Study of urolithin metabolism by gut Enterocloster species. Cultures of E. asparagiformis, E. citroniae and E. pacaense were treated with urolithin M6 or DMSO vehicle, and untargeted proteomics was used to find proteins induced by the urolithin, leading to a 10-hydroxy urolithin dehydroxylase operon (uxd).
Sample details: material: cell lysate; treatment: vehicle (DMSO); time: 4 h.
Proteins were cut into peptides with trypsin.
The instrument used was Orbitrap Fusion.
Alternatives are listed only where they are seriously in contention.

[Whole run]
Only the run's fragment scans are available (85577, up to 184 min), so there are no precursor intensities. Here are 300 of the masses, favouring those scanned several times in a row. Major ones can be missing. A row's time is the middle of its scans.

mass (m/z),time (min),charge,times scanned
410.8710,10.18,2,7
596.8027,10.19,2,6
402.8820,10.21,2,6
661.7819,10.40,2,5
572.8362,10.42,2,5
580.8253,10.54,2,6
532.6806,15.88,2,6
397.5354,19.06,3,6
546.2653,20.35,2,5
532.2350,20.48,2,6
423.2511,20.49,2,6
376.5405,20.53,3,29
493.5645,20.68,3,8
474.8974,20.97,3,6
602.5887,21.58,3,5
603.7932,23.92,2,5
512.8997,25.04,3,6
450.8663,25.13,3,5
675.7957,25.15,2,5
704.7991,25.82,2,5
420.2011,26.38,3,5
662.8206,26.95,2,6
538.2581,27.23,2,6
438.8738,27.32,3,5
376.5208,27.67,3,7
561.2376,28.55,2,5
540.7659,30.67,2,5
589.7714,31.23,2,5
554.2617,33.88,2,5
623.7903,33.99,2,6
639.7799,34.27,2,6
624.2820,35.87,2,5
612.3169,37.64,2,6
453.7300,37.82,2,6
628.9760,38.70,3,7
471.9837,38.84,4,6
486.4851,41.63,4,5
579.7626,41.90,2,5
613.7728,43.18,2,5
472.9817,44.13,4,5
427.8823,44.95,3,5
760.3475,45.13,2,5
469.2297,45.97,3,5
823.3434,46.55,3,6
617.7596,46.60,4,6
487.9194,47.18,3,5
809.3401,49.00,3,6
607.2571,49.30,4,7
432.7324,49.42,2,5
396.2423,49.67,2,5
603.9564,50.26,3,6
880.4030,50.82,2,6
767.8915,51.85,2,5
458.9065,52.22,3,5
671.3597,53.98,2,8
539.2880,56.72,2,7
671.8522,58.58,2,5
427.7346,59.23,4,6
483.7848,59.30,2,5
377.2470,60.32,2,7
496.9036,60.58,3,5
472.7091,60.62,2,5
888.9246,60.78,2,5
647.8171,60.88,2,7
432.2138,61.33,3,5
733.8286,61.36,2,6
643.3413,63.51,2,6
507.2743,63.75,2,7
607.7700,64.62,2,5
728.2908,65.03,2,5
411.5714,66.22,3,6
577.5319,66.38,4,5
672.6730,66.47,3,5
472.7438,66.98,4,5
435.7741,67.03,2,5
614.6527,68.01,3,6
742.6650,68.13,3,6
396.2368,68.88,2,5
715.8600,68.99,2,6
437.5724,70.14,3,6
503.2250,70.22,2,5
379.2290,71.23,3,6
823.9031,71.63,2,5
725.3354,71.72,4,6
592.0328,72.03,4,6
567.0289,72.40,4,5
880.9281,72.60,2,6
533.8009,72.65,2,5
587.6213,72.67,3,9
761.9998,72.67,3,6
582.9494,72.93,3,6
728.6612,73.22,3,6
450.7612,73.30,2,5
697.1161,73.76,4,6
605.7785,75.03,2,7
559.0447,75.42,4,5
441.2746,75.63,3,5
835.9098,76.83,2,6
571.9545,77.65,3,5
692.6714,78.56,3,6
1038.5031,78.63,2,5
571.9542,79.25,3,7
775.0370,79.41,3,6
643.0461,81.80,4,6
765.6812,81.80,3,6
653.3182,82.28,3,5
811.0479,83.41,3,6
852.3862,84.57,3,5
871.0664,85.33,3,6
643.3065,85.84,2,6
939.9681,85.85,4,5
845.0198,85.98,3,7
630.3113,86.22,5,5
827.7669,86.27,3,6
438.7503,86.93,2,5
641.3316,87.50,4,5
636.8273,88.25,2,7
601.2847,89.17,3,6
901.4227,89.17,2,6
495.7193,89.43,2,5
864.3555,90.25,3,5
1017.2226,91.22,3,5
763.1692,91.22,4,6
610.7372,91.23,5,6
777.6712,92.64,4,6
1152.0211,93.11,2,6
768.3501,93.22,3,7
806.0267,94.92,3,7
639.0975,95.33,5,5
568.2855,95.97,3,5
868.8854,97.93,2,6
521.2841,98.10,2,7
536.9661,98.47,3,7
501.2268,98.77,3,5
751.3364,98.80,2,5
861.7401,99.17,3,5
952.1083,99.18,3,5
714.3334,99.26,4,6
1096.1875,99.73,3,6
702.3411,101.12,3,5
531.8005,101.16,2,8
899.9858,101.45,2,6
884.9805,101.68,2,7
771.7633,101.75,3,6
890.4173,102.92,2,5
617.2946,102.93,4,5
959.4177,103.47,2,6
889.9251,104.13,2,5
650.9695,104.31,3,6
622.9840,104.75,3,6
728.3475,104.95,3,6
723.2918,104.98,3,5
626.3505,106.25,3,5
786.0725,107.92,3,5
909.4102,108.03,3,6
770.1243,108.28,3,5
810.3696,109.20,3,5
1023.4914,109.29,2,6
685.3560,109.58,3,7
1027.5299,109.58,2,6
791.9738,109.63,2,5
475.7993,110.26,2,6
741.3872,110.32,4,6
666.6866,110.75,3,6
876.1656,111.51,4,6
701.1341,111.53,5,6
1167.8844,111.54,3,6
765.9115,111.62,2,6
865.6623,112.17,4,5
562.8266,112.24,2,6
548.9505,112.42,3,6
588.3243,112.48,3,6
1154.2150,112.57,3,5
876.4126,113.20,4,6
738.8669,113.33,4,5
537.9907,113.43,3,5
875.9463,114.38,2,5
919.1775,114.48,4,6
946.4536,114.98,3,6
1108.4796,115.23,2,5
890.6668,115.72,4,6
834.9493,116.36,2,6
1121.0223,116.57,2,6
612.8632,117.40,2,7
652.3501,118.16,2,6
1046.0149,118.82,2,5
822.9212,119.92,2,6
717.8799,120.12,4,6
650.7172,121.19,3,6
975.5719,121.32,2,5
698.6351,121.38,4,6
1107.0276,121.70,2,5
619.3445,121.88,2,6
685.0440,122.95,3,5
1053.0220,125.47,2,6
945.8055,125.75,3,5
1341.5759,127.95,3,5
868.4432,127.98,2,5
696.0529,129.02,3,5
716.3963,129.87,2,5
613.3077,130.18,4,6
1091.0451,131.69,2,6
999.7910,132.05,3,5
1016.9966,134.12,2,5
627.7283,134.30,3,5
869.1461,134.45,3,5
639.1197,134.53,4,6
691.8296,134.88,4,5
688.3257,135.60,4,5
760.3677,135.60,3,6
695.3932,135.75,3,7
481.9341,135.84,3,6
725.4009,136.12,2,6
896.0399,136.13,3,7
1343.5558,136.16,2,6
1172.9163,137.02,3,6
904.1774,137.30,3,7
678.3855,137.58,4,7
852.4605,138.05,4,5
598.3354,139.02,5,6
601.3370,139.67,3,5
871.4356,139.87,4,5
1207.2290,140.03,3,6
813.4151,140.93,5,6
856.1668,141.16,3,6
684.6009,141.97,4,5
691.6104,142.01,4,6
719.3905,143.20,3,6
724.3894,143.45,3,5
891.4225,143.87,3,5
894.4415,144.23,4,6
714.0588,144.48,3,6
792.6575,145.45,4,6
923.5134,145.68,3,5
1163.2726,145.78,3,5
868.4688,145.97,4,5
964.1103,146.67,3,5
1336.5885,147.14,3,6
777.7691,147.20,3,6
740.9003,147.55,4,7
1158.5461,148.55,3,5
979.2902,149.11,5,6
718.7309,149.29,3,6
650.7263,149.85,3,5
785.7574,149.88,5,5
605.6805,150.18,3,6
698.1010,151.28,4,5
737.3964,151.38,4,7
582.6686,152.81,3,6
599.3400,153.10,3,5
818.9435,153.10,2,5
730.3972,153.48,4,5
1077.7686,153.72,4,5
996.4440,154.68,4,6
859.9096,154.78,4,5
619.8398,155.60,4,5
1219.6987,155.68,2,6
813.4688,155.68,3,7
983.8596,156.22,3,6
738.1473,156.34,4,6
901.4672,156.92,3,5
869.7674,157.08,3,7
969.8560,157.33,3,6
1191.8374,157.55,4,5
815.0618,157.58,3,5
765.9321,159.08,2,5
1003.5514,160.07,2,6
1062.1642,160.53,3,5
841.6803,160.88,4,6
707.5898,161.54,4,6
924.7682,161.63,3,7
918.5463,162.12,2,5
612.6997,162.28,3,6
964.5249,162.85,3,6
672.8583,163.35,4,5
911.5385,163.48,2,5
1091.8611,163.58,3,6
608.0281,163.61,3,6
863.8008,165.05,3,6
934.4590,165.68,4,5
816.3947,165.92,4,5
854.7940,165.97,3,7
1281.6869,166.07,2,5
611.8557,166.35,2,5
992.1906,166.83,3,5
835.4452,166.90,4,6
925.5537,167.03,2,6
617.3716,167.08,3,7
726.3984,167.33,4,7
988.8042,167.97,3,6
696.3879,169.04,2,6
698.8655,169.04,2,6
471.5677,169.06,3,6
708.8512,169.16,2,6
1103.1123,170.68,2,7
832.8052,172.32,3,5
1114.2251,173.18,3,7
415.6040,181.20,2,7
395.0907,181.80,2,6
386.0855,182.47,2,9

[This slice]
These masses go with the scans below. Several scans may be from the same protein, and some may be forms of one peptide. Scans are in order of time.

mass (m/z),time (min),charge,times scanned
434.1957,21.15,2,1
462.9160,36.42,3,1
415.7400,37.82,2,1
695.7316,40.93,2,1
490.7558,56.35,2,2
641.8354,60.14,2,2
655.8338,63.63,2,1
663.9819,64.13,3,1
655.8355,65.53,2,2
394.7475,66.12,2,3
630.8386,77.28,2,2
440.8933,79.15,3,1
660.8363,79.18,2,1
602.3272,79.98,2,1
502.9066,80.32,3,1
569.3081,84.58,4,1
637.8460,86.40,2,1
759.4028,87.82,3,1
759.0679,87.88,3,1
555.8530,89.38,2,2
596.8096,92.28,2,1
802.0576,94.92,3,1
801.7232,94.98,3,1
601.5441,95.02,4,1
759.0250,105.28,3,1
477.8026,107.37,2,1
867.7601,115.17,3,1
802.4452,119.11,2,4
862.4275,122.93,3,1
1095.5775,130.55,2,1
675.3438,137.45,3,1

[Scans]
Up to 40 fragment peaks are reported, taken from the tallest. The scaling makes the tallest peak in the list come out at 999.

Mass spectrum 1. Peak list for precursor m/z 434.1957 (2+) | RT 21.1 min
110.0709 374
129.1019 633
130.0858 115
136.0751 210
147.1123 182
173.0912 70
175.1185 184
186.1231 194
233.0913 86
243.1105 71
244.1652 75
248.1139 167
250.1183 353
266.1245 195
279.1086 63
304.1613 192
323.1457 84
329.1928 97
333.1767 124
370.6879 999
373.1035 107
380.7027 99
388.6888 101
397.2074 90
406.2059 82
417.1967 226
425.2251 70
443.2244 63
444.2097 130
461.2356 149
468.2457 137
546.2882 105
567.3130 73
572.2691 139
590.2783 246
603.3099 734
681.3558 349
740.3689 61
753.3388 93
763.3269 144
Fragment matches: y1-H2O at 129.1019 | y1-NH3 at 130.0858 | imm(Y) at 136.0751 | y1 at 147.1123 | a2 at 250.1183 | y3 at 333.1767 | y4-H2O at 443.2244 | y4-NH3 at 444.2097 | y4 at 461.2356 | y5-H2O at 572.2691 | y5 at 590.2783 | y6 at 753.3388
Putative peptide: NYEQGEK
Certainty: 95%
Could also be: none close
Probable second peptide in the scan: GAHGIEER, charge 2, m/z 434.72; its peaks: y1 at 175.1185 | b3 at 266.1245 | y2 at 304.1613 | b4 at 323.1457 | y4 at 546.2882 | y5 at 603.3099 | y6 at 740.3689

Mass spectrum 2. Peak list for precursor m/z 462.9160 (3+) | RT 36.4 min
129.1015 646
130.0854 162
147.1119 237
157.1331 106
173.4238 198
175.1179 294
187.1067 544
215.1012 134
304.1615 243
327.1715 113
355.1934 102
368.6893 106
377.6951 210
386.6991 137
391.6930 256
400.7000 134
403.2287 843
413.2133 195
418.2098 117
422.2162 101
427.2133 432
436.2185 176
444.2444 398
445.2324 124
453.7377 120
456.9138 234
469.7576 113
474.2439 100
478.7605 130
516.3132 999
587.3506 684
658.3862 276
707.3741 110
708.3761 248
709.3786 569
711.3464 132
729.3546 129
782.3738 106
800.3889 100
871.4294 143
Fragment matches: y1 at 175.1179 | y2 at 304.1615 | b7-H2O²⁺ at 391.6930 | b7²⁺ at 400.7000 | y3 at 403.2287 | b8-H2O²⁺ at 427.2133 | b8²⁺ at 436.2185 | precursor-H2O³⁺ at 456.9138 | y4 at 516.3132 | y5 at 587.3506 | y6 at 658.3862 | b6-H2O at 711.3464 | b6 at 729.3546 | b7-H2O at 782.3738 | b7 at 800.3889 | b8 at 871.4294
Putative peptide: EKRGEEAALVER
Certainty: 99%
Could also be: none close

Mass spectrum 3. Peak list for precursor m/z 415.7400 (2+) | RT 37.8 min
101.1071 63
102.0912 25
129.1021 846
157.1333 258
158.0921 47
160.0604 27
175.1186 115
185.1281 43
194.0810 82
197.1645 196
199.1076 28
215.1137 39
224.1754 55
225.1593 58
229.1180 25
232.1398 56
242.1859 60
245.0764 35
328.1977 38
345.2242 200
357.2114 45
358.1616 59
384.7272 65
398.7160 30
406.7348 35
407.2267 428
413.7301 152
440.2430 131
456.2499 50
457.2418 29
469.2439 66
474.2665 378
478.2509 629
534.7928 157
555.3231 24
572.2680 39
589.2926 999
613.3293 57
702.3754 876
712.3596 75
Fragment matches: a1 at 101.1071 | y1-NH3 at 158.0921 | y1 at 175.1186 | y2-NH3 at 215.1137 | b2-H2O at 224.1754 | b2-NH3 at 225.1593 | int(LD) at 229.1180 | y2 at 232.1398 | b2 at 242.1859 | int(DE) at 245.0764 | y3-NH3 at 328.1977 | y3 at 345.2242 | b3 at 357.2114 | int(LDE) at 358.1616 | precursor-H2O²⁺ at 406.7348 | precursor-NH3²⁺ at 407.2267 | y4-NH3 at 457.2418 | y4 at 474.2665 | y5-NH3 at 572.2680 | y5 at 589.2926 | y6 at 702.3754
Putative peptide: KLDELGR
Certainty: 99%
Could also be: none close

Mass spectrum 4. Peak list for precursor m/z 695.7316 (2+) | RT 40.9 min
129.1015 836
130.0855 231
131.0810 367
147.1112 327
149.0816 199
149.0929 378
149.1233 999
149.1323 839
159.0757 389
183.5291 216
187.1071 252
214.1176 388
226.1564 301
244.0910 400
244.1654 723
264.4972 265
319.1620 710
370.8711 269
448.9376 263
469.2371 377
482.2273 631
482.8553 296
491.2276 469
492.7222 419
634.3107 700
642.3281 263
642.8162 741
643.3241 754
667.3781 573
Fragment matches: nothing assigned
Putative peptide: none found

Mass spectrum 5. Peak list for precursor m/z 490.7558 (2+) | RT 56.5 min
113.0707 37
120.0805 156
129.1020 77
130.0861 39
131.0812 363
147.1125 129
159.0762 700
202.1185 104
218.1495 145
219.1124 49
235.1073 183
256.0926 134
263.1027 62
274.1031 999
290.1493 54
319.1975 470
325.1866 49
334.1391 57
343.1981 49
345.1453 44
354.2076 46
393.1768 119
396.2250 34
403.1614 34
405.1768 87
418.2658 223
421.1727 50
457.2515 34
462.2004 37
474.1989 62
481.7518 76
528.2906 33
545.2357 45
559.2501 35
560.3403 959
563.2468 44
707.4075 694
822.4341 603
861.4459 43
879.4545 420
Fragment matches: imm(F) at 120.0805 | y1-H2O at 129.1020 | y1-NH3 at 130.0861 | a2 at 131.0812 | y1 at 147.1125 | b2 at 159.0762 | y2 at 218.1495 | int(FA) at 219.1124 | int(DF-CO) at 235.1073 | b3-H2O at 256.0926 | int(DF) at 263.1027 | b3 at 274.1031 | int(FAA) at 290.1493 | y3 at 319.1975 | int(DFA) at 334.1391 | int(AAVT) at 343.1981 | y7²⁺ at 354.2076 | a4 at 393.1768 | b4-H2O at 403.1614 | int(DFAA) at 405.1768 | y4 at 418.2658 | b4 at 421.1727 | b5-H2O at 474.1989 | precursor-H2O²⁺ at 481.7518 | b6-H2O at 545.2357 | y6 at 560.3403 | b6 at 563.2468 | y7 at 707.4075 | y8 at 822.4341 | y9-H2O at 861.4459 | y9 at 879.4545
Putative peptide: TGDFAAVTAK
Certainty: 99%
Could also be: none close

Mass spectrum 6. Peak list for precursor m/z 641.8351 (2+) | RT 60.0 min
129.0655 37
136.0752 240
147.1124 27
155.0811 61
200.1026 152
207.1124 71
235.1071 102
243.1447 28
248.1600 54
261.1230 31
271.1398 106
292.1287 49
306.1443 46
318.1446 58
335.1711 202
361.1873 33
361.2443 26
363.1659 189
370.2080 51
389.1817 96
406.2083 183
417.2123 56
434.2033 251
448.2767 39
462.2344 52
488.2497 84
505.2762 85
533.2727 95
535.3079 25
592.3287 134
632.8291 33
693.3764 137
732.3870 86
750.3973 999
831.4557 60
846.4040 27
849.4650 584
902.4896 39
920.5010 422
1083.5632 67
Fragment matches: b2 at 129.0655 | imm(Y) at 136.0752 | y1 at 147.1124 | b3 at 200.1026 | int(AY-CO) at 207.1124 | int(AY) at 235.1071 | y2 at 248.1600 | int(GAY) at 292.1287 | int(AYA) at 306.1443 | a4 at 335.1711 | y3 at 361.2443 | b4 at 363.1659 | a5 at 406.2083 | b5 at 434.2033 | y4 at 448.2767 | a6 at 505.2762 | b6 at 533.2727 | y5 at 535.3079 | y6 at 592.3287 | precursor-H2O²⁺ at 632.8291 | y7 at 693.3764 | y8-H2O at 732.3870 | y8 at 750.3973 | y9-H2O at 831.4557 | y9 at 849.4650 | y10-H2O at 902.4896 | y10 at 920.5010 | y11 at 1083.5632
Putative peptide: AGAYAVGTGSSLTK
Certainty: 99%
Could also be: none close

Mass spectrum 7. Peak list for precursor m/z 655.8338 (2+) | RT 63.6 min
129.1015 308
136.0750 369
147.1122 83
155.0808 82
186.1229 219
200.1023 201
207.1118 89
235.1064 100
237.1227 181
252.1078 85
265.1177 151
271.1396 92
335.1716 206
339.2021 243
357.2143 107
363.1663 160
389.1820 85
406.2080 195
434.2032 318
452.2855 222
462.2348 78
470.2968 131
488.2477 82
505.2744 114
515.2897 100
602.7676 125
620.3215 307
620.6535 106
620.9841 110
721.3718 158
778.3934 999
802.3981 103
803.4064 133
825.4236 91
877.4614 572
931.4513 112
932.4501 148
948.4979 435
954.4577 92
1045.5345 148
Fragment matches: y1-H2O at 129.1015 | imm(Y) at 136.0750 | y1 at 147.1122 | b3 at 200.1023 | int(AY-CO) at 207.1118 | int(AY) at 235.1064 | a4 at 335.1716 | b4 at 363.1663 | a5 at 406.2080 | b5 at 434.2032 | y6 at 620.3215 | y7 at 721.3718 | y8 at 778.3934 | y9 at 877.4614 | y10 at 948.4979
Putative peptide: AGAYAVGTGS[+27.9949]SLTK
Certainty: 40%
Could also be: AGAYAVGTGSS[+27.9949]LTK - 35%; AGAYAVGTGSSLT[+27.9949]K - 10%
The peaks do not settle the modification site.

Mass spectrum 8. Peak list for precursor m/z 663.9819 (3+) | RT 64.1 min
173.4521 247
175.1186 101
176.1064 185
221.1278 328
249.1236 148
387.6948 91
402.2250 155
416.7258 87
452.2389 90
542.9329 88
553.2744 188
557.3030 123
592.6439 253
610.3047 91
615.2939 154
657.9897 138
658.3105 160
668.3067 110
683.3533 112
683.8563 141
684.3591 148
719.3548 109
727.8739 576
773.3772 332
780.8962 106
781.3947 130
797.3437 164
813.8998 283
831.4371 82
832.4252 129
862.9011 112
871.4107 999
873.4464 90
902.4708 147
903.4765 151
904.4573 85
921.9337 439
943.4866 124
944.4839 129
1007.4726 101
Fragment matches: y1 at 175.1186 | a2 at 221.1278 | b2 at 249.1236 | y13³⁺ at 542.9329 | y4 at 553.2744 | precursor-NH3³⁺ at 658.3105 | y5 at 668.3067 | y11-NH3²⁺ at 719.3548 | y11²⁺ at 727.8739 | y6 at 797.3437 | y13²⁺ at 813.8998 | y14-NH3²⁺ at 862.9011 | y14²⁺ at 871.4107 | y15²⁺ at 921.9337 | y8 at 1007.4726
Putative peptide: FTDGDYRKPIEDTYNR
Certainty: 99%
Could also be: none close

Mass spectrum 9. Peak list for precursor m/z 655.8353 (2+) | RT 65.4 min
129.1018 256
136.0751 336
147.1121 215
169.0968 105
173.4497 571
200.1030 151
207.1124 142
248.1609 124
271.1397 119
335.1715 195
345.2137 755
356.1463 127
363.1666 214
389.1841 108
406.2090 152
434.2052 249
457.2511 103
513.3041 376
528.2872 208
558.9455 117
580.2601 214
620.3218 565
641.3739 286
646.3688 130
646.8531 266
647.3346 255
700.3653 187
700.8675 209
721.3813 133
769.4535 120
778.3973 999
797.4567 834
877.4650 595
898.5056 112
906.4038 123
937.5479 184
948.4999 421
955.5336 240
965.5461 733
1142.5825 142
Fragment matches: y1-H2O at 129.1018 | imm(Y) at 136.0751 | y1 at 147.1121 | b3 at 200.1030 | y2 at 248.1609 | a4 at 335.1715 | b4 at 363.1666 | a5 at 406.2090 | b5 at 434.2052 | y6 at 620.3218 | y7 at 721.3813 | y8 at 778.3973 | y9 at 877.4650 | y10 at 948.4999
Putative peptide: AGAYAVGTGS[+27.9949]SLTK
Certainty: 45%
Could also be: AGAYAVGTGSS[+27.9949]LTK - 45%
The peaks do not settle the modification site.

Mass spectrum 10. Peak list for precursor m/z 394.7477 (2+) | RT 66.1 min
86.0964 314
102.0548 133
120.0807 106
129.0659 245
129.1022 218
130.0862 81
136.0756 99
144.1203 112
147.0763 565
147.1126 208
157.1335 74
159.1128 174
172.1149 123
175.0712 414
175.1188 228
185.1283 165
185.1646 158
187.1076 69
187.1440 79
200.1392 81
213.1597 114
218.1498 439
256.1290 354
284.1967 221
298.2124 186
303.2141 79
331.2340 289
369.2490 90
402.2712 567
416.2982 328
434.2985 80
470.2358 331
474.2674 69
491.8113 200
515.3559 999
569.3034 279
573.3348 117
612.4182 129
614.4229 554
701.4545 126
Fragment matches: imm(L/I) at 86.0964 | y1-H2O at 129.1022 | y1-NH3 at 130.0862 | a2 at 147.0763 | y1 at 147.1126 | int(LA-CO) at 157.1335 | int(SV-CO) at 159.1128 | b2 at 175.0712 | int(LA) at 185.1283 | int(VL-CO) at 185.1646 | int(SV) at 187.1076 | y2-H2O at 200.1392 | int(VL) at 213.1597 | y2 at 218.1498 | b3-H2O at 256.1290 | int(VLA) at 284.1967 | int(LAL) at 298.2124 | y3 at 331.2340 | int(LALA) at 369.2490 | y4 at 402.2712 | y5 at 515.3559 | y6 at 614.4229 | y7 at 701.4545
Putative peptide: SSVLALAK
Certainty: 99%
Could also be: none close

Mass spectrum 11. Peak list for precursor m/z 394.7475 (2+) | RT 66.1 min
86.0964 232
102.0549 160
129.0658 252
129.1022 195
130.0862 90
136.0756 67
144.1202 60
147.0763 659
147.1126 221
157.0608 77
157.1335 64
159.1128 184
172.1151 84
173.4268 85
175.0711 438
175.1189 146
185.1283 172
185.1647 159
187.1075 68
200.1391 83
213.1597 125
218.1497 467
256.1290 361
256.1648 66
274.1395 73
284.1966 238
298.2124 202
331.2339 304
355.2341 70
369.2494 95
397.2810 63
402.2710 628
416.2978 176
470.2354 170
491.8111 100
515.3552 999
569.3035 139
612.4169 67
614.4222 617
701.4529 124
The same precursor as scan 10 and at about the same time. Shared peaks include scan 10's b2, y1, y2, y3, y4, y5, y6 and y7.
Fragment matches: imm(L/I) at 86.0964 | y1-H2O at 129.1022 | y1-NH3 at 130.0862 | a2 at 147.0763 | y1 at 147.1126 | b2-H2O at 157.0608 | int(LA-CO) at 157.1335 | int(SV-CO) at 159.1128 | b2 at 175.0711 | int(LA) at 185.1283 | int(VL-CO) at 185.1647 | int(SV) at 187.1075 | y2-H2O at 200.1391 | int(VL) at 213.1597 | y2 at 218.1497 | b3-H2O at 256.1290 | int(ALA) at 256.1648 | b3 at 274.1395 | int(VLA) at 284.1966 | int(LAL) at 298.2124 | y3 at 331.2339 | int(LALA) at 369.2494 | int(VLAL) at 397.2810 | y4 at 402.2710 | y5 at 515.3552 | y6 at 614.4222 | y7 at 701.4529
Putative peptide: SSVLALAK
Certainty: 99%
Could also be: none close

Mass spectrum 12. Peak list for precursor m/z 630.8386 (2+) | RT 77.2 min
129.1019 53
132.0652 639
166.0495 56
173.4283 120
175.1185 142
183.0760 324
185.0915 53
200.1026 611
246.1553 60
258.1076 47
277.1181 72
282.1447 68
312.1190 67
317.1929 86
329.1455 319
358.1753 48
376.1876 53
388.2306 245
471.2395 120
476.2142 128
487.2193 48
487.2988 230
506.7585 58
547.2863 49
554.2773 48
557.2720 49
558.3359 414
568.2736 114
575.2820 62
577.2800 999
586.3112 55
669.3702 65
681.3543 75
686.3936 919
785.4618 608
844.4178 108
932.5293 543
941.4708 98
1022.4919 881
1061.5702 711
Fragment matches: y1 at 175.1185 | b2-NH3 at 183.0760 | b2 at 200.1026 | y2 at 246.1553 | int(QE) at 258.1076 | int(EF) at 277.1181 | b3-NH3 at 312.1190 | y3 at 317.1929 | b3 at 329.1455 | int(EFV-H2O) at 358.1753 | int(EFV) at 376.1876 | y4 at 388.2306 | b4 at 476.2142 | y5 at 487.2988 | a5 at 547.2863 | b5-H2O at 557.2720 | y6 at 558.3359 | b5 at 575.2820 | y11-H2O²⁺ at 586.3112 | y7-NH3 at 669.3702 | y7 at 686.3936 | y8 at 785.4618 | y9 at 932.5293 | y10 at 1061.5702
Putative peptide: AQEFVQAVAAAR
Certainty: 99%
Could also be: none close

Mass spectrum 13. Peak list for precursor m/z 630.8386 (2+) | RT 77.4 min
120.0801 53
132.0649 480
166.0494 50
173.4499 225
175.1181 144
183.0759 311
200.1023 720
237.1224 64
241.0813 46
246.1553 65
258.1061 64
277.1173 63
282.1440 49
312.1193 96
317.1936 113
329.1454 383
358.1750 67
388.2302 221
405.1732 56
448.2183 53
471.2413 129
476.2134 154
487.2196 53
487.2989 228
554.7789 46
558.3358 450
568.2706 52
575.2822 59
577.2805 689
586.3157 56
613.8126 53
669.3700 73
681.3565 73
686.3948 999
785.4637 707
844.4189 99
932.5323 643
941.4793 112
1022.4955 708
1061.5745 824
The same precursor as scan 12 and at about the same time. Recurring here: scan 12's y3, y4, y5, y6, y7, y8, y9 and y10.
Fragment matches: imm(F) at 120.0801 | y1 at 175.1181 | b2-NH3 at 183.0759 | b2 at 200.1023 | y2 at 246.1553 | int(QE) at 258.1061 | int(EF) at 277.1173 | b3-NH3 at 312.1193 | y3 at 317.1936 | b3 at 329.1454 | y4 at 388.2302 | a4 at 448.2183 | b4 at 476.2134 | y5 at 487.2989 | y6 at 558.3358 | b5 at 575.2822 | y11-H2O²⁺ at 586.3157 | y7-NH3 at 669.3700 | y7 at 686.3948 | y8 at 785.4637 | y9 at 932.5323 | y10 at 1061.5745
Putative peptide: AQEFVQAVAAAR
Certainty: 99%
Could also be: none close

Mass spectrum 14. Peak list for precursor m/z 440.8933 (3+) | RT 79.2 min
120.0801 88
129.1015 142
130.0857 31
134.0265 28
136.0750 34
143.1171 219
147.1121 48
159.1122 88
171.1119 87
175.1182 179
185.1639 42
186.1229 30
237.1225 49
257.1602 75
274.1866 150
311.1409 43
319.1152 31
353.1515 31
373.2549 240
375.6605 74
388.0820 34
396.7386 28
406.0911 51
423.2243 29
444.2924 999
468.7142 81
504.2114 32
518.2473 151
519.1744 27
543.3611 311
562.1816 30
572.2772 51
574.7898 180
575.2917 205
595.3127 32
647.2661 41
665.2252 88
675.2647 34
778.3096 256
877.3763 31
Fragment matches: int(VA-CO) at 143.1171 | int(VA) at 171.1119 | y1 at 175.1182 | y2-NH3 at 257.1602 | y2 at 274.1866 | y3 at 373.2549 | int(EDC[+58.0055]-H2O) at 388.0820 | int(EDC[+58.0055]) at 406.0911 | y4 at 444.2924 | b4 at 504.2114 | int(EDC[+58.0055]L) at 519.1744 | y5 at 543.3611 | y10²⁺ at 595.3127 | b5 at 665.2252 | b6 at 778.3096 | b7 at 877.3763
Putative peptide: MKEDC[+58.0055]LVAVVR
Certainty: 90%
Could also be: none close

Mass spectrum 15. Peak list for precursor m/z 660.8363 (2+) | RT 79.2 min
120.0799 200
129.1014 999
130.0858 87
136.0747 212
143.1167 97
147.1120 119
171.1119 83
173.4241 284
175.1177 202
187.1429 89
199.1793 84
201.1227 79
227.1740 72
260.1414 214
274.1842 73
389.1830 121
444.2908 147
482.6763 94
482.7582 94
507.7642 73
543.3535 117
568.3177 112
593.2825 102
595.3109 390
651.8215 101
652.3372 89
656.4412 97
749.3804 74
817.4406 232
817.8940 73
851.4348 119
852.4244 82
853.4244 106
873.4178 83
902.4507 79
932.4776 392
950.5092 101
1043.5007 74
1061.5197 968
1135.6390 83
Same neutral mass as scan 14, in a different charge state and at about the same time. Shared peaks include that scan's y1, y2, y4, y5 and y10²⁺.
Fragment matches: int(VA-CO) at 143.1167 | int(VA) at 171.1119 | y1 at 175.1177 | b2 at 260.1414 | y2 at 274.1842 | b3 at 389.1830 | y4 at 444.2908 | y5 at 543.3535 | y10²⁺ at 595.3109 | precursor-H2O²⁺ at 651.8215 | y6 at 656.4412 | y8 at 932.4776 | y9-H2O at 1043.5007 | y9 at 1061.5197
Putative peptide: MKEDC[+58.0055]LVAVVR
Certainty: 90%
Could also be: none close

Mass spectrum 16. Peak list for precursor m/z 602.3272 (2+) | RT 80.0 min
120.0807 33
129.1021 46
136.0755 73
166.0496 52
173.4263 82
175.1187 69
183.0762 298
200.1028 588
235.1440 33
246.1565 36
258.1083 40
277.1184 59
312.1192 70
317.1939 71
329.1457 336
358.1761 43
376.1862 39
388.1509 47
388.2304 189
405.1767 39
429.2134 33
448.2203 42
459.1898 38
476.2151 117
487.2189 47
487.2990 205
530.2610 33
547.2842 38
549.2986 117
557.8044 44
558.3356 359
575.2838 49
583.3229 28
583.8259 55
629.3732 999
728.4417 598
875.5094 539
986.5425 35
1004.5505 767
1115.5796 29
Fragment matches: imm(F) at 120.0807 | y1 at 175.1187 | b2-NH3 at 183.0762 | b2 at 200.1028 | y2 at 246.1565 | int(QE) at 258.1083 | int(EF) at 277.1184 | b3-NH3 at 312.1192 | y3 at 317.1939 | b3 at 329.1457 | int(EFV-H2O) at 358.1761 | int(EFV) at 376.1862 | y4 at 388.2304 | int(QEF) at 405.1767 | a4 at 448.2203 | b4-NH3 at 459.1898 | b4 at 476.2151 | y5 at 487.2990 | a5 at 547.2842 | y11-H2O²⁺ at 557.8044 | y6 at 558.3356 | b5 at 575.2838 | y7 at 629.3732 | y8 at 728.4417 | y9 at 875.5094 | y10-H2O at 986.5425 | y10 at 1004.5505 | y11-NH3 at 1115.5796
Putative peptide: AQEFVAAVAAAR
Certainty: 99%
Could also be: none close

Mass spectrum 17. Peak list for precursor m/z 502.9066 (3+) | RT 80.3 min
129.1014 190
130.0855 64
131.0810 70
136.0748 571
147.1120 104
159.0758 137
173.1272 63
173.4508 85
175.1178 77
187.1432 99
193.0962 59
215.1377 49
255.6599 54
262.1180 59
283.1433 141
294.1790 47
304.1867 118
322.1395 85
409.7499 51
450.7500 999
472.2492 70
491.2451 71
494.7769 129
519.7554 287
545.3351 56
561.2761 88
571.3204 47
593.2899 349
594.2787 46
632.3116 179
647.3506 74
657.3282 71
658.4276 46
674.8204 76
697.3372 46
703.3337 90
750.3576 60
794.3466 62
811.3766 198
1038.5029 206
Fragment matches: y1-H2O at 129.1014 | y1-NH3 at 130.0855 | a2 at 131.0810 | imm(Y) at 136.0748 | y1 at 147.1120 | b2 at 159.0758 | int(FGG) at 262.1180 | y2 at 294.1790 | b3 at 322.1395 | y8²⁺ at 491.2451 | y9²⁺ at 519.7554 | y10²⁺ at 593.2899 | y11²⁺ at 674.8204 | y5 at 697.3372 | y12²⁺ at 703.3337 | y6-NH3 at 794.3466 | y6 at 811.3766 | y9 at 1038.5029
Putative peptide: TGYFGGINNC[+58.0055]KFK
Certainty: 90%
Could also be: none close

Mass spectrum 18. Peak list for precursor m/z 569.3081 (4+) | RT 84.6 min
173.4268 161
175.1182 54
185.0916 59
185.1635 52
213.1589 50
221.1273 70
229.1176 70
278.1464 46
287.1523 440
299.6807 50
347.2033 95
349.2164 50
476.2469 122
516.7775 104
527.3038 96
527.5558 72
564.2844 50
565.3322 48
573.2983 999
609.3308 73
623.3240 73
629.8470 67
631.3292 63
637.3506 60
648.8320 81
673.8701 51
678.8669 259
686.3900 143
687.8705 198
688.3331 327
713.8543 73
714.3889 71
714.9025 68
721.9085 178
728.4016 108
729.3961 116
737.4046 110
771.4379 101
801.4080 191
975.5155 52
Fragment matches: y1 at 175.1182 | int(IV-CO) at 185.1635 | int(IV) at 213.1589 | int(LD) at 229.1176 | y5-H2O²⁺ at 278.1464 | y5²⁺ at 287.1523 | y3 at 347.2033 | y4 at 476.2469 | y5 at 573.2983 | b12²⁺ at 637.3506 | b13-H2O²⁺ at 678.8669 | b13²⁺ at 687.8705 | b14-H2O²⁺ at 728.4016 | b14²⁺ at 737.4046 | y7 at 801.4080 | b8 at 975.5155
Putative peptide: YKNNDKIVIGAGTVLDPETAR
Certainty: 90%
Could also be: none close

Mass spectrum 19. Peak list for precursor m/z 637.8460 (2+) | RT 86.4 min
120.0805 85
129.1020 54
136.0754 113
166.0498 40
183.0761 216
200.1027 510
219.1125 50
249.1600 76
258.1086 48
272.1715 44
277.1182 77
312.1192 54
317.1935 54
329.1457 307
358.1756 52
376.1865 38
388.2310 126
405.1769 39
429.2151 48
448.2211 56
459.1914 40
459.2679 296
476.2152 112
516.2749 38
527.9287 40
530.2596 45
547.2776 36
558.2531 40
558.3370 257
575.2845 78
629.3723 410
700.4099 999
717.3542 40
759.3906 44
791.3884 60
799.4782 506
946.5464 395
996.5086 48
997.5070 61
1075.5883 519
Against scan 16, the neutral mass is about 71.04 Da heavier. Shared peaks include that scan's b2, b3, b4 and b5. Shifted by that mass: scan 16's y2 to 317.1935 (y3 here), y3 to 388.2310 (y4 here), y4 to 459.2679 (y5 here), y5 to 558.3370 (y6 here), y6 to 629.3723 (y7 here).
Fragment matches: imm(F) at 120.0805 | b2-NH3 at 183.0761 | b2 at 200.1027 | int(QE) at 258.1086 | int(EF) at 277.1182 | b3-NH3 at 312.1192 | y3 at 317.1935 | b3 at 329.1457 | int(EFV-H2O) at 358.1756 | int(EFV) at 376.1865 | y4 at 388.2310 | int(QEF) at 405.1769 | a4 at 448.2211 | b4-NH3 at 459.1914 | y5 at 459.2679 | b4 at 476.2152 | b5-NH3 at 558.2531 | y6 at 558.3370 | b5 at 575.2845 | y7 at 629.3723 | y8 at 700.4099 | b7 at 717.3542 | y9 at 799.4782 | y10 at 946.5464 | y11 at 1075.5883
Putative peptide: AQEFVAAVAAARA
Certainty: 99%
Could also be: none close

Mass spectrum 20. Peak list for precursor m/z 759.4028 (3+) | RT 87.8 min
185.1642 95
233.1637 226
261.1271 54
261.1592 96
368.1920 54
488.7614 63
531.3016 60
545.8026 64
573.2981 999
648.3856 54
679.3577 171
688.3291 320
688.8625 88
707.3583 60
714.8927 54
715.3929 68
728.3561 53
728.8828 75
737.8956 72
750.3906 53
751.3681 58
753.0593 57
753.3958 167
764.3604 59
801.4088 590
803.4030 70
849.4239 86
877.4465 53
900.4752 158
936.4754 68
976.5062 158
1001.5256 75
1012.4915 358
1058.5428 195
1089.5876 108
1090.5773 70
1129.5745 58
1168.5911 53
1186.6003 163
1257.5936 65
Fragment matches: b8²⁺ at 488.7614 | y5 at 573.2981 | b13-H2O²⁺ at 679.3577 | y6 at 688.3291 | b14-H2O²⁺ at 728.8828 | b14²⁺ at 737.8956 | precursor-H2O³⁺ at 753.0593 | precursor-NH3³⁺ at 753.3958 | b6 at 764.3604 | y7 at 801.4088 | b7 at 877.4465 | y8 at 900.4752 | b8 at 976.5062 | y9 at 1001.5256 | y10 at 1058.5428 | b9 at 1089.5876 | y11 at 1129.5745 | y12-H2O at 1168.5911 | y12 at 1186.6003
Putative peptide: YKDNDKIVIGAGTVLDPETAR isolated at M+1
Certainty: 99%
Could also be: none close

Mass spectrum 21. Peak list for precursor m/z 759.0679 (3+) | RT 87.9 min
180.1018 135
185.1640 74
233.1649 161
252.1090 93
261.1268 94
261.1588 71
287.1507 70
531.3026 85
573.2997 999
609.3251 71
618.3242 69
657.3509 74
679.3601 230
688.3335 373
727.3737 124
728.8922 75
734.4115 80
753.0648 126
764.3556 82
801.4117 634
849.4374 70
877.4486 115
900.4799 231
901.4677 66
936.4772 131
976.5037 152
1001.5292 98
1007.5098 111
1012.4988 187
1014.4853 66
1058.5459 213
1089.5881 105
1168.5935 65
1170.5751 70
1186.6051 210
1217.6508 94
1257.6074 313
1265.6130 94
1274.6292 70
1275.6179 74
Fragment matches: y5²⁺ at 287.1507 | y5 at 573.2997 | b11²⁺ at 609.3251 | b13-H2O²⁺ at 679.3601 | y6 at 688.3335 | b14-H2O²⁺ at 728.8922 | precursor-H2O³⁺ at 753.0648 | b6 at 764.3556 | y7 at 801.4117 | b7 at 877.4486 | y8 at 900.4799 | b8 at 976.5037 | y9 at 1001.5292 | y10 at 1058.5459 | b9 at 1089.5881 | y12-H2O at 1168.5935 | y12 at 1186.6051 | b11 at 1217.6508
Putative peptide: YKDNDKIVIGAGTVLDPETAR
Certainty: 99%
Could also be: none close

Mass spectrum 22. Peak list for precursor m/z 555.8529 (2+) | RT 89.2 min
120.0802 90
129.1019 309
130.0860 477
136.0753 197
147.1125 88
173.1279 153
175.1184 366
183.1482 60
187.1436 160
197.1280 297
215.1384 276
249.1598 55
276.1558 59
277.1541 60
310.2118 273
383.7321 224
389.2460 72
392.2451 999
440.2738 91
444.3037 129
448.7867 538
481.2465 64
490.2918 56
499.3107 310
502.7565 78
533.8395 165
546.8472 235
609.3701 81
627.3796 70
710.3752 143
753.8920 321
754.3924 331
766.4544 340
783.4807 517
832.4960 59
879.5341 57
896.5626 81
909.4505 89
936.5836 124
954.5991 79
Fragment matches: y1 at 175.1184 | a2 at 187.1436 | b2-H2O at 197.1280 | b2 at 215.1384 | b3-H2O at 310.2118 | y6-NH3²⁺ at 383.7321 | y6²⁺ at 392.2451 | y7-NH3²⁺ at 440.2738 | y3 at 444.3037 | y7²⁺ at 448.7867 | y8²⁺ at 499.3107 | precursor-H2O²⁺ at 546.8472 | int(PIELR) at 609.3701 | y6-NH3 at 766.4544 | y6 at 783.4807 | y7-NH3 at 879.5341 | y7 at 896.5626 | b8 at 936.5836
Putative peptide: ITLPIELRR
Certainty: 99%
Could also be: none close

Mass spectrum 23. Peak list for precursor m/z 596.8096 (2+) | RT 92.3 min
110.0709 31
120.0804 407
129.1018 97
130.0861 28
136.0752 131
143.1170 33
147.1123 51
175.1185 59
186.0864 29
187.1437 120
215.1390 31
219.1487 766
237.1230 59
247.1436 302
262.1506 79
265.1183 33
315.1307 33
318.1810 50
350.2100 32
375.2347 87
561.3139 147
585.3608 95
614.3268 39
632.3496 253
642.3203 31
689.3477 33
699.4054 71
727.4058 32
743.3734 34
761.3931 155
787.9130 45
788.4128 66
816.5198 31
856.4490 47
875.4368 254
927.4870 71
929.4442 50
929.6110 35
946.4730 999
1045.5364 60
Fragment matches: imm(F) at 120.0804 | y1 at 175.1185 | int(AN) at 186.0864 | a2 at 219.1487 | b2 at 247.1436 | y2 at 262.1506 | int(ANE) at 315.1307 | b3 at 318.1810 | y3 at 375.2347 | y4 at 561.3139 | y5 at 632.3496 | y6 at 761.3931 | y7 at 875.4368 | y8-NH3 at 929.4442 | y8 at 946.4730 | y9 at 1045.5364
Putative peptide: FVANEAWLSR
Certainty: 99%
Could also be: none close

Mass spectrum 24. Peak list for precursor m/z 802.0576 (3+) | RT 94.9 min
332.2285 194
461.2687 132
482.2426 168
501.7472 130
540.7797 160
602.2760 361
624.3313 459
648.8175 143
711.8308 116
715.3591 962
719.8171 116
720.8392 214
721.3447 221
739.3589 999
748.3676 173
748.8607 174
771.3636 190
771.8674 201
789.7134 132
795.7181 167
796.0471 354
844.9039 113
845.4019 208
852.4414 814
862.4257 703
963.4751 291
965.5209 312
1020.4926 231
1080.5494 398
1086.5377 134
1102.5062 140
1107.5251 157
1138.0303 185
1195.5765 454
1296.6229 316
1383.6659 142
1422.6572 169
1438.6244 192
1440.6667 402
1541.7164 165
Fragment matches: y3 at 332.2285 | y4 at 461.2687 | b9²⁺ at 482.2426 | b10-H2O²⁺ at 501.7472 | y9²⁺ at 540.7797 | b6 at 602.2760 | y5 at 624.3313 | y11²⁺ at 648.8175 | y13-H2O²⁺ at 711.8308 | b7 at 715.3591 | b14²⁺ at 719.8171 | y13²⁺ at 720.8392 | y6-H2O at 721.3447 | y6 at 739.3589 | y14²⁺ at 771.3636 | y14²⁺ 13C at 771.8674 | precursor-H2O³⁺ at 795.7181 | precursor-NH3³⁺ at 796.0471 | y15²⁺ at 844.9039 | b8-NH3 at 845.4019 | y7 at 852.4414 | b8 at 862.4257 | b9 at 963.4751 | y8 at 965.5209 | b10 at 1020.4926 | y9 at 1080.5494 | y20²⁺ at 1102.5062 | b11 at 1107.5251 | y21²⁺ at 1138.0303 | y10 at 1195.5765 | y11 at 1296.6229 | y12 at 1383.6659 | y13-H2O at 1422.6572 | b14 at 1438.6244 | y13 at 1440.6667 | y14 at 1541.7164
Putative peptide: KAESADIFTGSTDDLIDYEGKK isolated at M+1
Certainty: 99%
Could also be: none close

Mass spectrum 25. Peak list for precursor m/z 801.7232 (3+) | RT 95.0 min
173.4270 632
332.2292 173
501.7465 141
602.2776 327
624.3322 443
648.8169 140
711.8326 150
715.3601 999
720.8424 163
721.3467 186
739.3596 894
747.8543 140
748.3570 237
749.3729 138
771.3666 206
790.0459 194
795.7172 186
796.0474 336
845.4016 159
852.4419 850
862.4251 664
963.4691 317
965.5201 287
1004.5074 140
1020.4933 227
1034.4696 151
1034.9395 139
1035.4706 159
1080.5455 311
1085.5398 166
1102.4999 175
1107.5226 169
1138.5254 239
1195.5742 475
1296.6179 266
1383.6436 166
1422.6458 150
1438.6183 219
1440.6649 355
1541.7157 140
Fragment matches: y3 at 332.2292 | b10-H2O²⁺ at 501.7465 | b6 at 602.2776 | y5 at 624.3322 | y11²⁺ at 648.8169 | y13-H2O²⁺ at 711.8326 | b7 at 715.3601 | y13²⁺ at 720.8424 | y6-H2O at 721.3467 | y6 at 739.3596 | y14²⁺ at 771.3666 | precursor-H2O³⁺ at 795.7172 | precursor-NH3³⁺ at 796.0474 | b8-NH3 at 845.4016 | y7 at 852.4419 | b8 at 862.4251 | b9 at 963.4691 | y8 at 965.5201 | b10 at 1020.4933 | y9 at 1080.5455 | y20²⁺ at 1102.4999 | b11 at 1107.5226 | y10 at 1195.5742 | y11 at 1296.6179 | y12 at 1383.6436 | y13-H2O at 1422.6458 | b14 at 1438.6183 | y13 at 1440.6649 | y14 at 1541.7157
Putative peptide: KAESADIFTGSTDDLIDYEGKK
Certainty: 99%
Could also be: none close

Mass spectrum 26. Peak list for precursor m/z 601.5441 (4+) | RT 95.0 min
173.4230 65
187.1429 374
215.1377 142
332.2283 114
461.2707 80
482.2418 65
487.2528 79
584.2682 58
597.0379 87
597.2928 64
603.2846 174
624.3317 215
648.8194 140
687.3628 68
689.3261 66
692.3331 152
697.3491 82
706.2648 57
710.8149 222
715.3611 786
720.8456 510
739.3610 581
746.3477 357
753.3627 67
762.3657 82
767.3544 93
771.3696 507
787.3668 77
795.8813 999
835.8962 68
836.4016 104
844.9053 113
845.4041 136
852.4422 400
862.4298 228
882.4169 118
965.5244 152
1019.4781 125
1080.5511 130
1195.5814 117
The same neutral mass as scan 25, at another charge and at about the same time. The peaks in common include that scan's y6, y7, y8, y9, y10, y11²⁺, y13²⁺ and y14²⁺.
Fragment matches: y3 at 332.2283 | y4 at 461.2707 | b9²⁺ at 482.2418 | b5 at 487.2528 | b6-H2O at 584.2682 | precursor-H2O⁴⁺ at 597.0379 | precursor-NH3⁴⁺ at 597.2928 | y5 at 624.3317 | y11²⁺ at 648.8194 | a7 at 687.3628 | y12²⁺ at 692.3331 | b7-H2O at 697.3491 | b14-H2O²⁺ at 710.8149 | b7 at 715.3611 | y13²⁺ at 720.8456 | y6 at 739.3610 | y14-H2O²⁺ at 762.3657 | b15-H2O²⁺ at 767.3544 | y14²⁺ at 771.3696 | y15-H2O²⁺ at 835.8962 | y15-H2O²⁺ 13C at 836.4016 | y15²⁺ at 844.9053 | b8-NH3 at 845.4041 | y7 at 852.4422 | b8 at 862.4298 | y8 at 965.5244 | y9 at 1080.5511 | y10 at 1195.5814
Putative peptide: KAESADIFTGSTDDLIDYEGKK
Certainty: 99%
Could also be: none close

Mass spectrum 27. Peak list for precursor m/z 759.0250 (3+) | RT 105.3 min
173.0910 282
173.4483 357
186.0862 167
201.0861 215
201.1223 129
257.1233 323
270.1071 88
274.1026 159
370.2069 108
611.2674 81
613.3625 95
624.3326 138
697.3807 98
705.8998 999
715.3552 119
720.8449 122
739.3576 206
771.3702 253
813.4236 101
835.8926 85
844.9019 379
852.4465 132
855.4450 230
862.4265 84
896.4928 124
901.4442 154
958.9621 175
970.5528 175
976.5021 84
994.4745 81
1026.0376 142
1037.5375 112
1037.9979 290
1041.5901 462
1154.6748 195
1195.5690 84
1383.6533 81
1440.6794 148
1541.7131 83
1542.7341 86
Compared with scan 26, the neutral mass is about 128.09 Da lighter. Shared peaks include that scan's y5, y6, y7, y10, y13²⁺, y14²⁺ and y15²⁺.
Fragment matches: a2 at 173.0910 | b2 at 201.0861 | b3-H2O at 270.1071 | int(SAD) at 274.1026 | y5 at 624.3326 | y13²⁺ at 720.8449 | y6 at 739.3576 | y14²⁺ at 771.3702 | y15-H2O²⁺ at 835.8926 | y15²⁺ at 844.9019 | y7 at 852.4465 | y16²⁺ at 901.4442 | y17²⁺ at 958.9621 | y18²⁺ at 994.4745 | y19²⁺ at 1037.9979 | y10 at 1195.5690 | y12 at 1383.6533 | y13 at 1440.6794 | y14 at 1541.7131
Putative peptide: AESADIFTGSTDDLIDYEGKK
Certainty: 99%
Could also be: none close

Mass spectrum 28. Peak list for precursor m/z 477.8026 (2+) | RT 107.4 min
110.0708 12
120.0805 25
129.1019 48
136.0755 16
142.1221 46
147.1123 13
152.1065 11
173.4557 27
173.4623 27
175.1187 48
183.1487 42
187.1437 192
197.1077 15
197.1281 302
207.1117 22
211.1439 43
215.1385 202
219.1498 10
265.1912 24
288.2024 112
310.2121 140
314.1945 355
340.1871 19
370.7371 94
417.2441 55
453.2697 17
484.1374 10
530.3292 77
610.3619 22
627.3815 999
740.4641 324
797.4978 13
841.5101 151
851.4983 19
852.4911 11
Compared with scan 22, this peptide measures about 156.10 Da lighter. Shared peaks include scan 22's b2 and y1. Moved by the same mass, divided by the ion's charge: that scan's y3 to 288.2024 (y2 here), y6 to 627.3815 (y5 here), y6²⁺ to 314.1945 (y5²⁺ here), y7 to 740.4641 (y6 here), y7²⁺ to 370.7371 (y6²⁺ here).
Fragment matches: y1 at 175.1187 | int(LP-CO) at 183.1487 | a2 at 187.1437 | b2-H2O at 197.1281 | int(LP) at 211.1439 | b2 at 215.1385 | y2 at 288.2024 | b3-H2O at 310.2121 | y5²⁺ at 314.1945 | int(PIE) at 340.1871 | y6²⁺ at 370.7371 | y3 at 417.2441 | int(LPIE) at 453.2697 | y4 at 530.3292 | y5 at 627.3815 | y6 at 740.4641 | y7 at 841.5101
Putative peptide: ITLPIELR
Certainty: 99%
Could also be: none close

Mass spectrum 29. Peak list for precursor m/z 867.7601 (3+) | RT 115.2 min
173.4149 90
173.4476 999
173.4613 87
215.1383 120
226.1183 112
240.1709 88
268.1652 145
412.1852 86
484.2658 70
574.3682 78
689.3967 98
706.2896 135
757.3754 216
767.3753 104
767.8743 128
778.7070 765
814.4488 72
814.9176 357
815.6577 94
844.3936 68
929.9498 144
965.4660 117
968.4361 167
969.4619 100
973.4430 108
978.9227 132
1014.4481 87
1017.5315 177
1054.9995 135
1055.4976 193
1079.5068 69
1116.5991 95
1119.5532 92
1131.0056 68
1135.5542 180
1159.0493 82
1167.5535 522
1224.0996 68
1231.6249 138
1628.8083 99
Fragment matches: a3 at 240.1709 | b3 at 268.1652 | y4 at 574.3682 | y5 at 689.3967 | int(PQGEFM[+15.9949]) at 706.2896 | y14-H2O²⁺ at 757.3754 | y21³⁺ at 778.7070 | y15²⁺ at 814.9176 | b9 at 973.4430 | y8 at 1017.5315 | y19²⁺ at 1054.9995 | y19²⁺ 13C at 1055.4976 | y9 at 1116.5991 | y21-CH4SO²⁺ at 1135.5542 | y21-NH3²⁺ at 1159.0493 | y21²⁺ at 1167.5535 | y22²⁺ at 1224.0996 | y10 at 1231.6249 | y15 at 1628.8083
Putative peptide: GPLPQGEFM[+15.9949]PSGGVDVDNVDKWIK
Certainty: 90%
Could also be: none close

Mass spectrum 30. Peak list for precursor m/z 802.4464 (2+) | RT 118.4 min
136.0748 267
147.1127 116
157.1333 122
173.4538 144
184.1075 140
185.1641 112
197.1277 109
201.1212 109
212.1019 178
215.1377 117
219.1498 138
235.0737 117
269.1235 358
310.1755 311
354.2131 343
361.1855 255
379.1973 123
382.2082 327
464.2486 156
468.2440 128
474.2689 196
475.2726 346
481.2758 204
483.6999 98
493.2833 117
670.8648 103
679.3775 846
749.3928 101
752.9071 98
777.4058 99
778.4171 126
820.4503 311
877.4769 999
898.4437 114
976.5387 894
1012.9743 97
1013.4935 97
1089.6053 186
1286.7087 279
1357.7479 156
Fragment matches: y1 at 147.1127 | int(IS) at 201.1212 | a2 at 219.1498 | int(PGN) at 269.1235 | int(PGNI) at 382.2082 | y4 at 468.2440 | int(PGNIV) at 481.2758 | y14-NH3²⁺ at 670.8648 | y14²⁺ at 679.3775 | y15²⁺ at 752.9071 | y8 at 820.4503 | y9 at 877.4769 | y10 at 976.5387 | y14 at 1357.7479
Putative peptide: VFPGNIVGPAAISSFK
Certainty: 90%
Could also be: none close

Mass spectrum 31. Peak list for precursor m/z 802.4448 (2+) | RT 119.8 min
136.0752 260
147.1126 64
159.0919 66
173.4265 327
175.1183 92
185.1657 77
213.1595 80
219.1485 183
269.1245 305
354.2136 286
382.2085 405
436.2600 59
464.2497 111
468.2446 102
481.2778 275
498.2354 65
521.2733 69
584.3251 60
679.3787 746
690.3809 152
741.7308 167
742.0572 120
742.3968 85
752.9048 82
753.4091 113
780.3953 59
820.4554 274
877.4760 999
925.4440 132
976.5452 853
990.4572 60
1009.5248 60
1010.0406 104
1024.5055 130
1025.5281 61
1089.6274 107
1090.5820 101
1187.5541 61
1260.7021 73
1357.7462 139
Same precursor as scan 30. Recurring here: that scan's y1, y4, y8, y9, y10, y14, y14²⁺ and y15²⁺.
Fragment matches: y1 at 147.1126 | int(IV-CO) at 185.1657 | int(IV) at 213.1595 | a2 at 219.1485 | int(PGN) at 269.1245 | int(PGNI) at 382.2085 | y4 at 468.2446 | int(PGNIV) at 481.2778 | b5-NH3 at 498.2354 | y14²⁺ at 679.3787 | y15²⁺ at 752.9048 | y15²⁺ 13C at 753.4091 | y8 at 820.4554 | y9 at 877.4760 | y10 at 976.5452 | y11 at 1089.6274 | y13 at 1260.7021 | y14 at 1357.7462
Putative peptide: VFPGNIVGPAAISSFK
Certainty: 99%
Could also be: none close

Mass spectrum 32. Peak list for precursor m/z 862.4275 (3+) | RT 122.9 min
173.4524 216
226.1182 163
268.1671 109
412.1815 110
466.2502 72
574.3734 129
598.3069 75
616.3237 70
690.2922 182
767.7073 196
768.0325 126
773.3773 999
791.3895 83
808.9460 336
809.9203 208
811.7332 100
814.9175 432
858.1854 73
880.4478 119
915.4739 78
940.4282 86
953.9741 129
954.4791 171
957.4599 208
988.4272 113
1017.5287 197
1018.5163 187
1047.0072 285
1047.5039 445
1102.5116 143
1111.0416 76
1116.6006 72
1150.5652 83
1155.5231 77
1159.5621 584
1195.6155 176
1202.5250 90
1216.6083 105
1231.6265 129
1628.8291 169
Relative to scan 29, the neutral mass is about 16.00 Da lighter. Shared peaks include that scan's b3, y4, y8, y9, y10, y15 and y15²⁺. Moved by the same mass, divided by the ion's charge: that scan's b9 to 957.4599, y19²⁺ to 1047.0072, y21²⁺ to 1159.5621, y21³⁺ to 773.3773.
Fragment matches: int(PQ) at 226.1182 | b3 at 268.1671 | int(PQGE) at 412.1815 | y4 at 574.3734 | y10²⁺ at 616.3237 | int(PQGEFM) at 690.2922 | y21³⁺ at 773.3773 | y15²⁺ at 814.9175 | y16²⁺ at 880.4478 | b9-NH3 at 940.4282 | y17²⁺ at 953.9741 | y17²⁺ 13C at 954.4791 | b9 at 957.4599 | y8 at 1017.5287 | y19²⁺ at 1047.0072 | y19²⁺ 13C at 1047.5039 | y20-NH3²⁺ at 1102.5116 | y20²⁺ at 1111.0416 | y9 at 1116.6006 | y21-H2O²⁺ at 1150.5652 | y21²⁺ at 1159.5621 | y10 at 1231.6265 | y15 at 1628.8291
Putative peptide: GPLPQGEFMPSGGVDVDNVDKWIK
Certainty: 90%
Could also be: none close

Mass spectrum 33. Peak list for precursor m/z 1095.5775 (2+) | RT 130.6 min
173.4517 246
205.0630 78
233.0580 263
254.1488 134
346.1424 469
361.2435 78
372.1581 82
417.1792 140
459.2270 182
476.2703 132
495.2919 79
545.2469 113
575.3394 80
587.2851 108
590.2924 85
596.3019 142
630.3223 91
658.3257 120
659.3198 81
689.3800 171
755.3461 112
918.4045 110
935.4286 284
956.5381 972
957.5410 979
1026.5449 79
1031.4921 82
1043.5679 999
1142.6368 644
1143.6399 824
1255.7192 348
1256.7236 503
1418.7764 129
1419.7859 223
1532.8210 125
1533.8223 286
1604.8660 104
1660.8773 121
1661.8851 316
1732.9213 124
Fragment matches: a2 at 205.0630 | b2 at 233.0580 | b3 at 346.1424 | y3 at 361.2435 | b4 at 459.2270 | y4 at 476.2703 | y5 at 575.3394 | b6 at 587.2851 | int(PGLNVD) at 596.3019 | a7 at 630.3223 | b7 at 658.3257 | y6 at 689.3800 | b8-NH3 at 755.3461 | b9-NH3 at 918.4045 | b9 at 935.4286 | y9 at 956.5381 | y9 13C at 957.5410 | y10-NH3 at 1026.5449 | b10-NH3 at 1031.4921 | y10 at 1043.5679 | y11 at 1142.6368 | y11 13C at 1143.6399 | y12 at 1255.7192 | y12 13C at 1256.7236 | y13 at 1418.7764 | y13 13C at 1419.7859 | y14 at 1532.8210 | y16 at 1660.8773
Putative peptide: AC[+58.0055]ILAGANYIVSPGLNVDTIK
Certainty: 90%
Could also be: none close

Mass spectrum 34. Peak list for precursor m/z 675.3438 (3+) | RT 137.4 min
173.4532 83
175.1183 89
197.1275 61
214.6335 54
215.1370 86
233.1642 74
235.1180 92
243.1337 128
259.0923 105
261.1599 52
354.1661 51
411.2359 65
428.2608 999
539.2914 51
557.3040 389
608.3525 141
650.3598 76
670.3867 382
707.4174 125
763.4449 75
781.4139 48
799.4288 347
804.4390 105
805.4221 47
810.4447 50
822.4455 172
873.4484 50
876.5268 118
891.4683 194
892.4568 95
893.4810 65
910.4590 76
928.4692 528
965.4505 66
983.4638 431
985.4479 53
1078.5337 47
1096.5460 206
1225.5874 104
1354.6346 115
Fragment matches: y1 at 175.1183 | y4²⁺ at 214.6335 | int(IE-CO) at 215.1370 | int(FL-CO) at 233.1642 | b2 at 235.1180 | int(IE) at 243.1337 | int(EE) at 259.0923 | int(FL) at 261.1599 | y4-NH3 at 411.2359 | y4 at 428.2608 | y5-H2O at 539.2914 | y5 at 557.3040 | b5 at 608.3525 | y6 at 670.3867 | b6 at 707.4174 | y7-H2O at 781.4139 | y7 at 799.4288 | b7-H2O at 804.4390 | b7 at 822.4455 | y8-H2O at 910.4590 | y8 at 928.4692 | b8-H2O at 965.4505 | b8 at 983.4638 | b9-H2O at 1078.5337 | b9 at 1096.5460 | b10 at 1225.5874 | b11 at 1354.6346
Putative peptide: HPFLLVDC[+58.0055]IEELEPGVR
Certainty: 90%
Could also be: none close

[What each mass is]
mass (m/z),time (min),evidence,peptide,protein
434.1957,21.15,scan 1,NYEQGEK,eda
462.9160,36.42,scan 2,EKRGEEAALVER,Phosphoribosylformylglycinamidine synthase (C0D1E8)
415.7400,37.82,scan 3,KLDELGR,"Transcriptional regulator, AbrB family (C0CVZ9)"
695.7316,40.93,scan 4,unlabelled,-
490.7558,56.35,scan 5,TGDFAAVTAK,eda
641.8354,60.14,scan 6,AGAYAVGTGSSLTK,eda
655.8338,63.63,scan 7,AGAYAVGTGS[+27.9949]SLTK (site uncertain),eda
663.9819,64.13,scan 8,FTDGDYRKPIEDTYNR,Phosphoribosylformylglycinamidine synthase (C0D1E8)
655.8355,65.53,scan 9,AGAYAVGTGS[+27.9949]SLTK (site uncertain),eda
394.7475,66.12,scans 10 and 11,SSVLALAK,"Transcriptional regulator, AbrB family (C0CVZ9)"
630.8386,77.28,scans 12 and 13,AQEFVQAVAAAR,a variant or close relative of eda
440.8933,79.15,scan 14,MKEDC[+58.0055]LVAVVR,eda
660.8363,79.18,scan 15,MKEDC[+58.0055]LVAVVR,eda
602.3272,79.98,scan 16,AQEFVAAVAAAR,eda
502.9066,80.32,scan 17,TGYFGGINNC[+58.0055]KFK,fabZ
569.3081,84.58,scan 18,YKNNDKIVIGAGTVLDPETAR,eda
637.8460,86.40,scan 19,AQEFVAAVAAARA,eda
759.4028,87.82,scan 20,YKDNDKIVIGAGTVLDPETAR isolated at M+1,eda (or a close relative)
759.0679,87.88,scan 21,YKDNDKIVIGAGTVLDPETAR,eda (or a close relative)
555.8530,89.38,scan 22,ITLPIELRR,"Transcriptional regulator, AbrB family (C0CVZ9)"
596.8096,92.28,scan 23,FVANEAWLSR,Phosphoribosylformylglycinamidine synthase (C0D1E8)
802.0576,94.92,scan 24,KAESADIFTGSTDDLIDYEGKK isolated at M+1,"Transcriptional regulator, AbrB family (C0CVZ9)"
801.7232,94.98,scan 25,KAESADIFTGSTDDLIDYEGKK,"Transcriptional regulator, AbrB family (C0CVZ9)"
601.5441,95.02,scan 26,KAESADIFTGSTDDLIDYEGKK,"Transcriptional regulator, AbrB family (C0CVZ9)"
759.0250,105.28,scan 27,AESADIFTGSTDDLIDYEGKK,"Transcriptional regulator, AbrB family (C0CVZ9)"
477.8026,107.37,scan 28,ITLPIELR,"Transcriptional regulator, AbrB family (C0CVZ9)"
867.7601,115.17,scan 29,GPLPQGEFM[+15.9949]PSGGVDVDNVDKWIK,eda
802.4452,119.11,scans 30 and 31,VFPGNIVGPAAISSFK,eda
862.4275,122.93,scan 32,GPLPQGEFMPSGGVDVDNVDKWIK,eda
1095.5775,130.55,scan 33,AC[+58.0055]ILAGANYIVSPGLNVDTIK,eda
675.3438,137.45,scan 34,HPFLLVDC[+58.0055]IEELEPGVR,fabZ

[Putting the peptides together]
- Scans 1, 5, 6, 7, 9, 12, 13, 14, 15, 16, 18, 19, 20, 21, 29, 30, 31, 32 and 33: 12 peptides of 2-dehydro-3-deoxyphosphogluconate aldolase/(4S)-4-hydroxy-2-oxoglutarate aldolase (eda, A0A3E2VL77, Enterocloster citroniae) or of its close relatives.
- Scans 2, 8 and 23: 3 peptides of Phosphoribosylformylglycinamidine synthase (CLOSTASPAR_03086, C0D1E8, [Clostridium] asparagiforme). These scans cover residues 240-255, 966-977 and 1170-1179 of its 1258 residues.
- Scans 3, 10, 11, 22, 24, 25, 26, 27 and 28: 6 peptides of Transcriptional regulator, AbrB family (CLOSTASPAR_01153, C0CVZ9, [Clostridium] asparagiforme). These scans cover residues 9-24, 47-68 and 72-79 of its 87 residues.
- Scans 17 and 34: 2 peptides of 3-hydroxyacyl-[acyl-carrier-protein] dehydratase FabZ (fabZ, C0CVY9, [Clostridium] asparagiforme). These scans cover residues 30-46 and 97-109 of its 155 residues.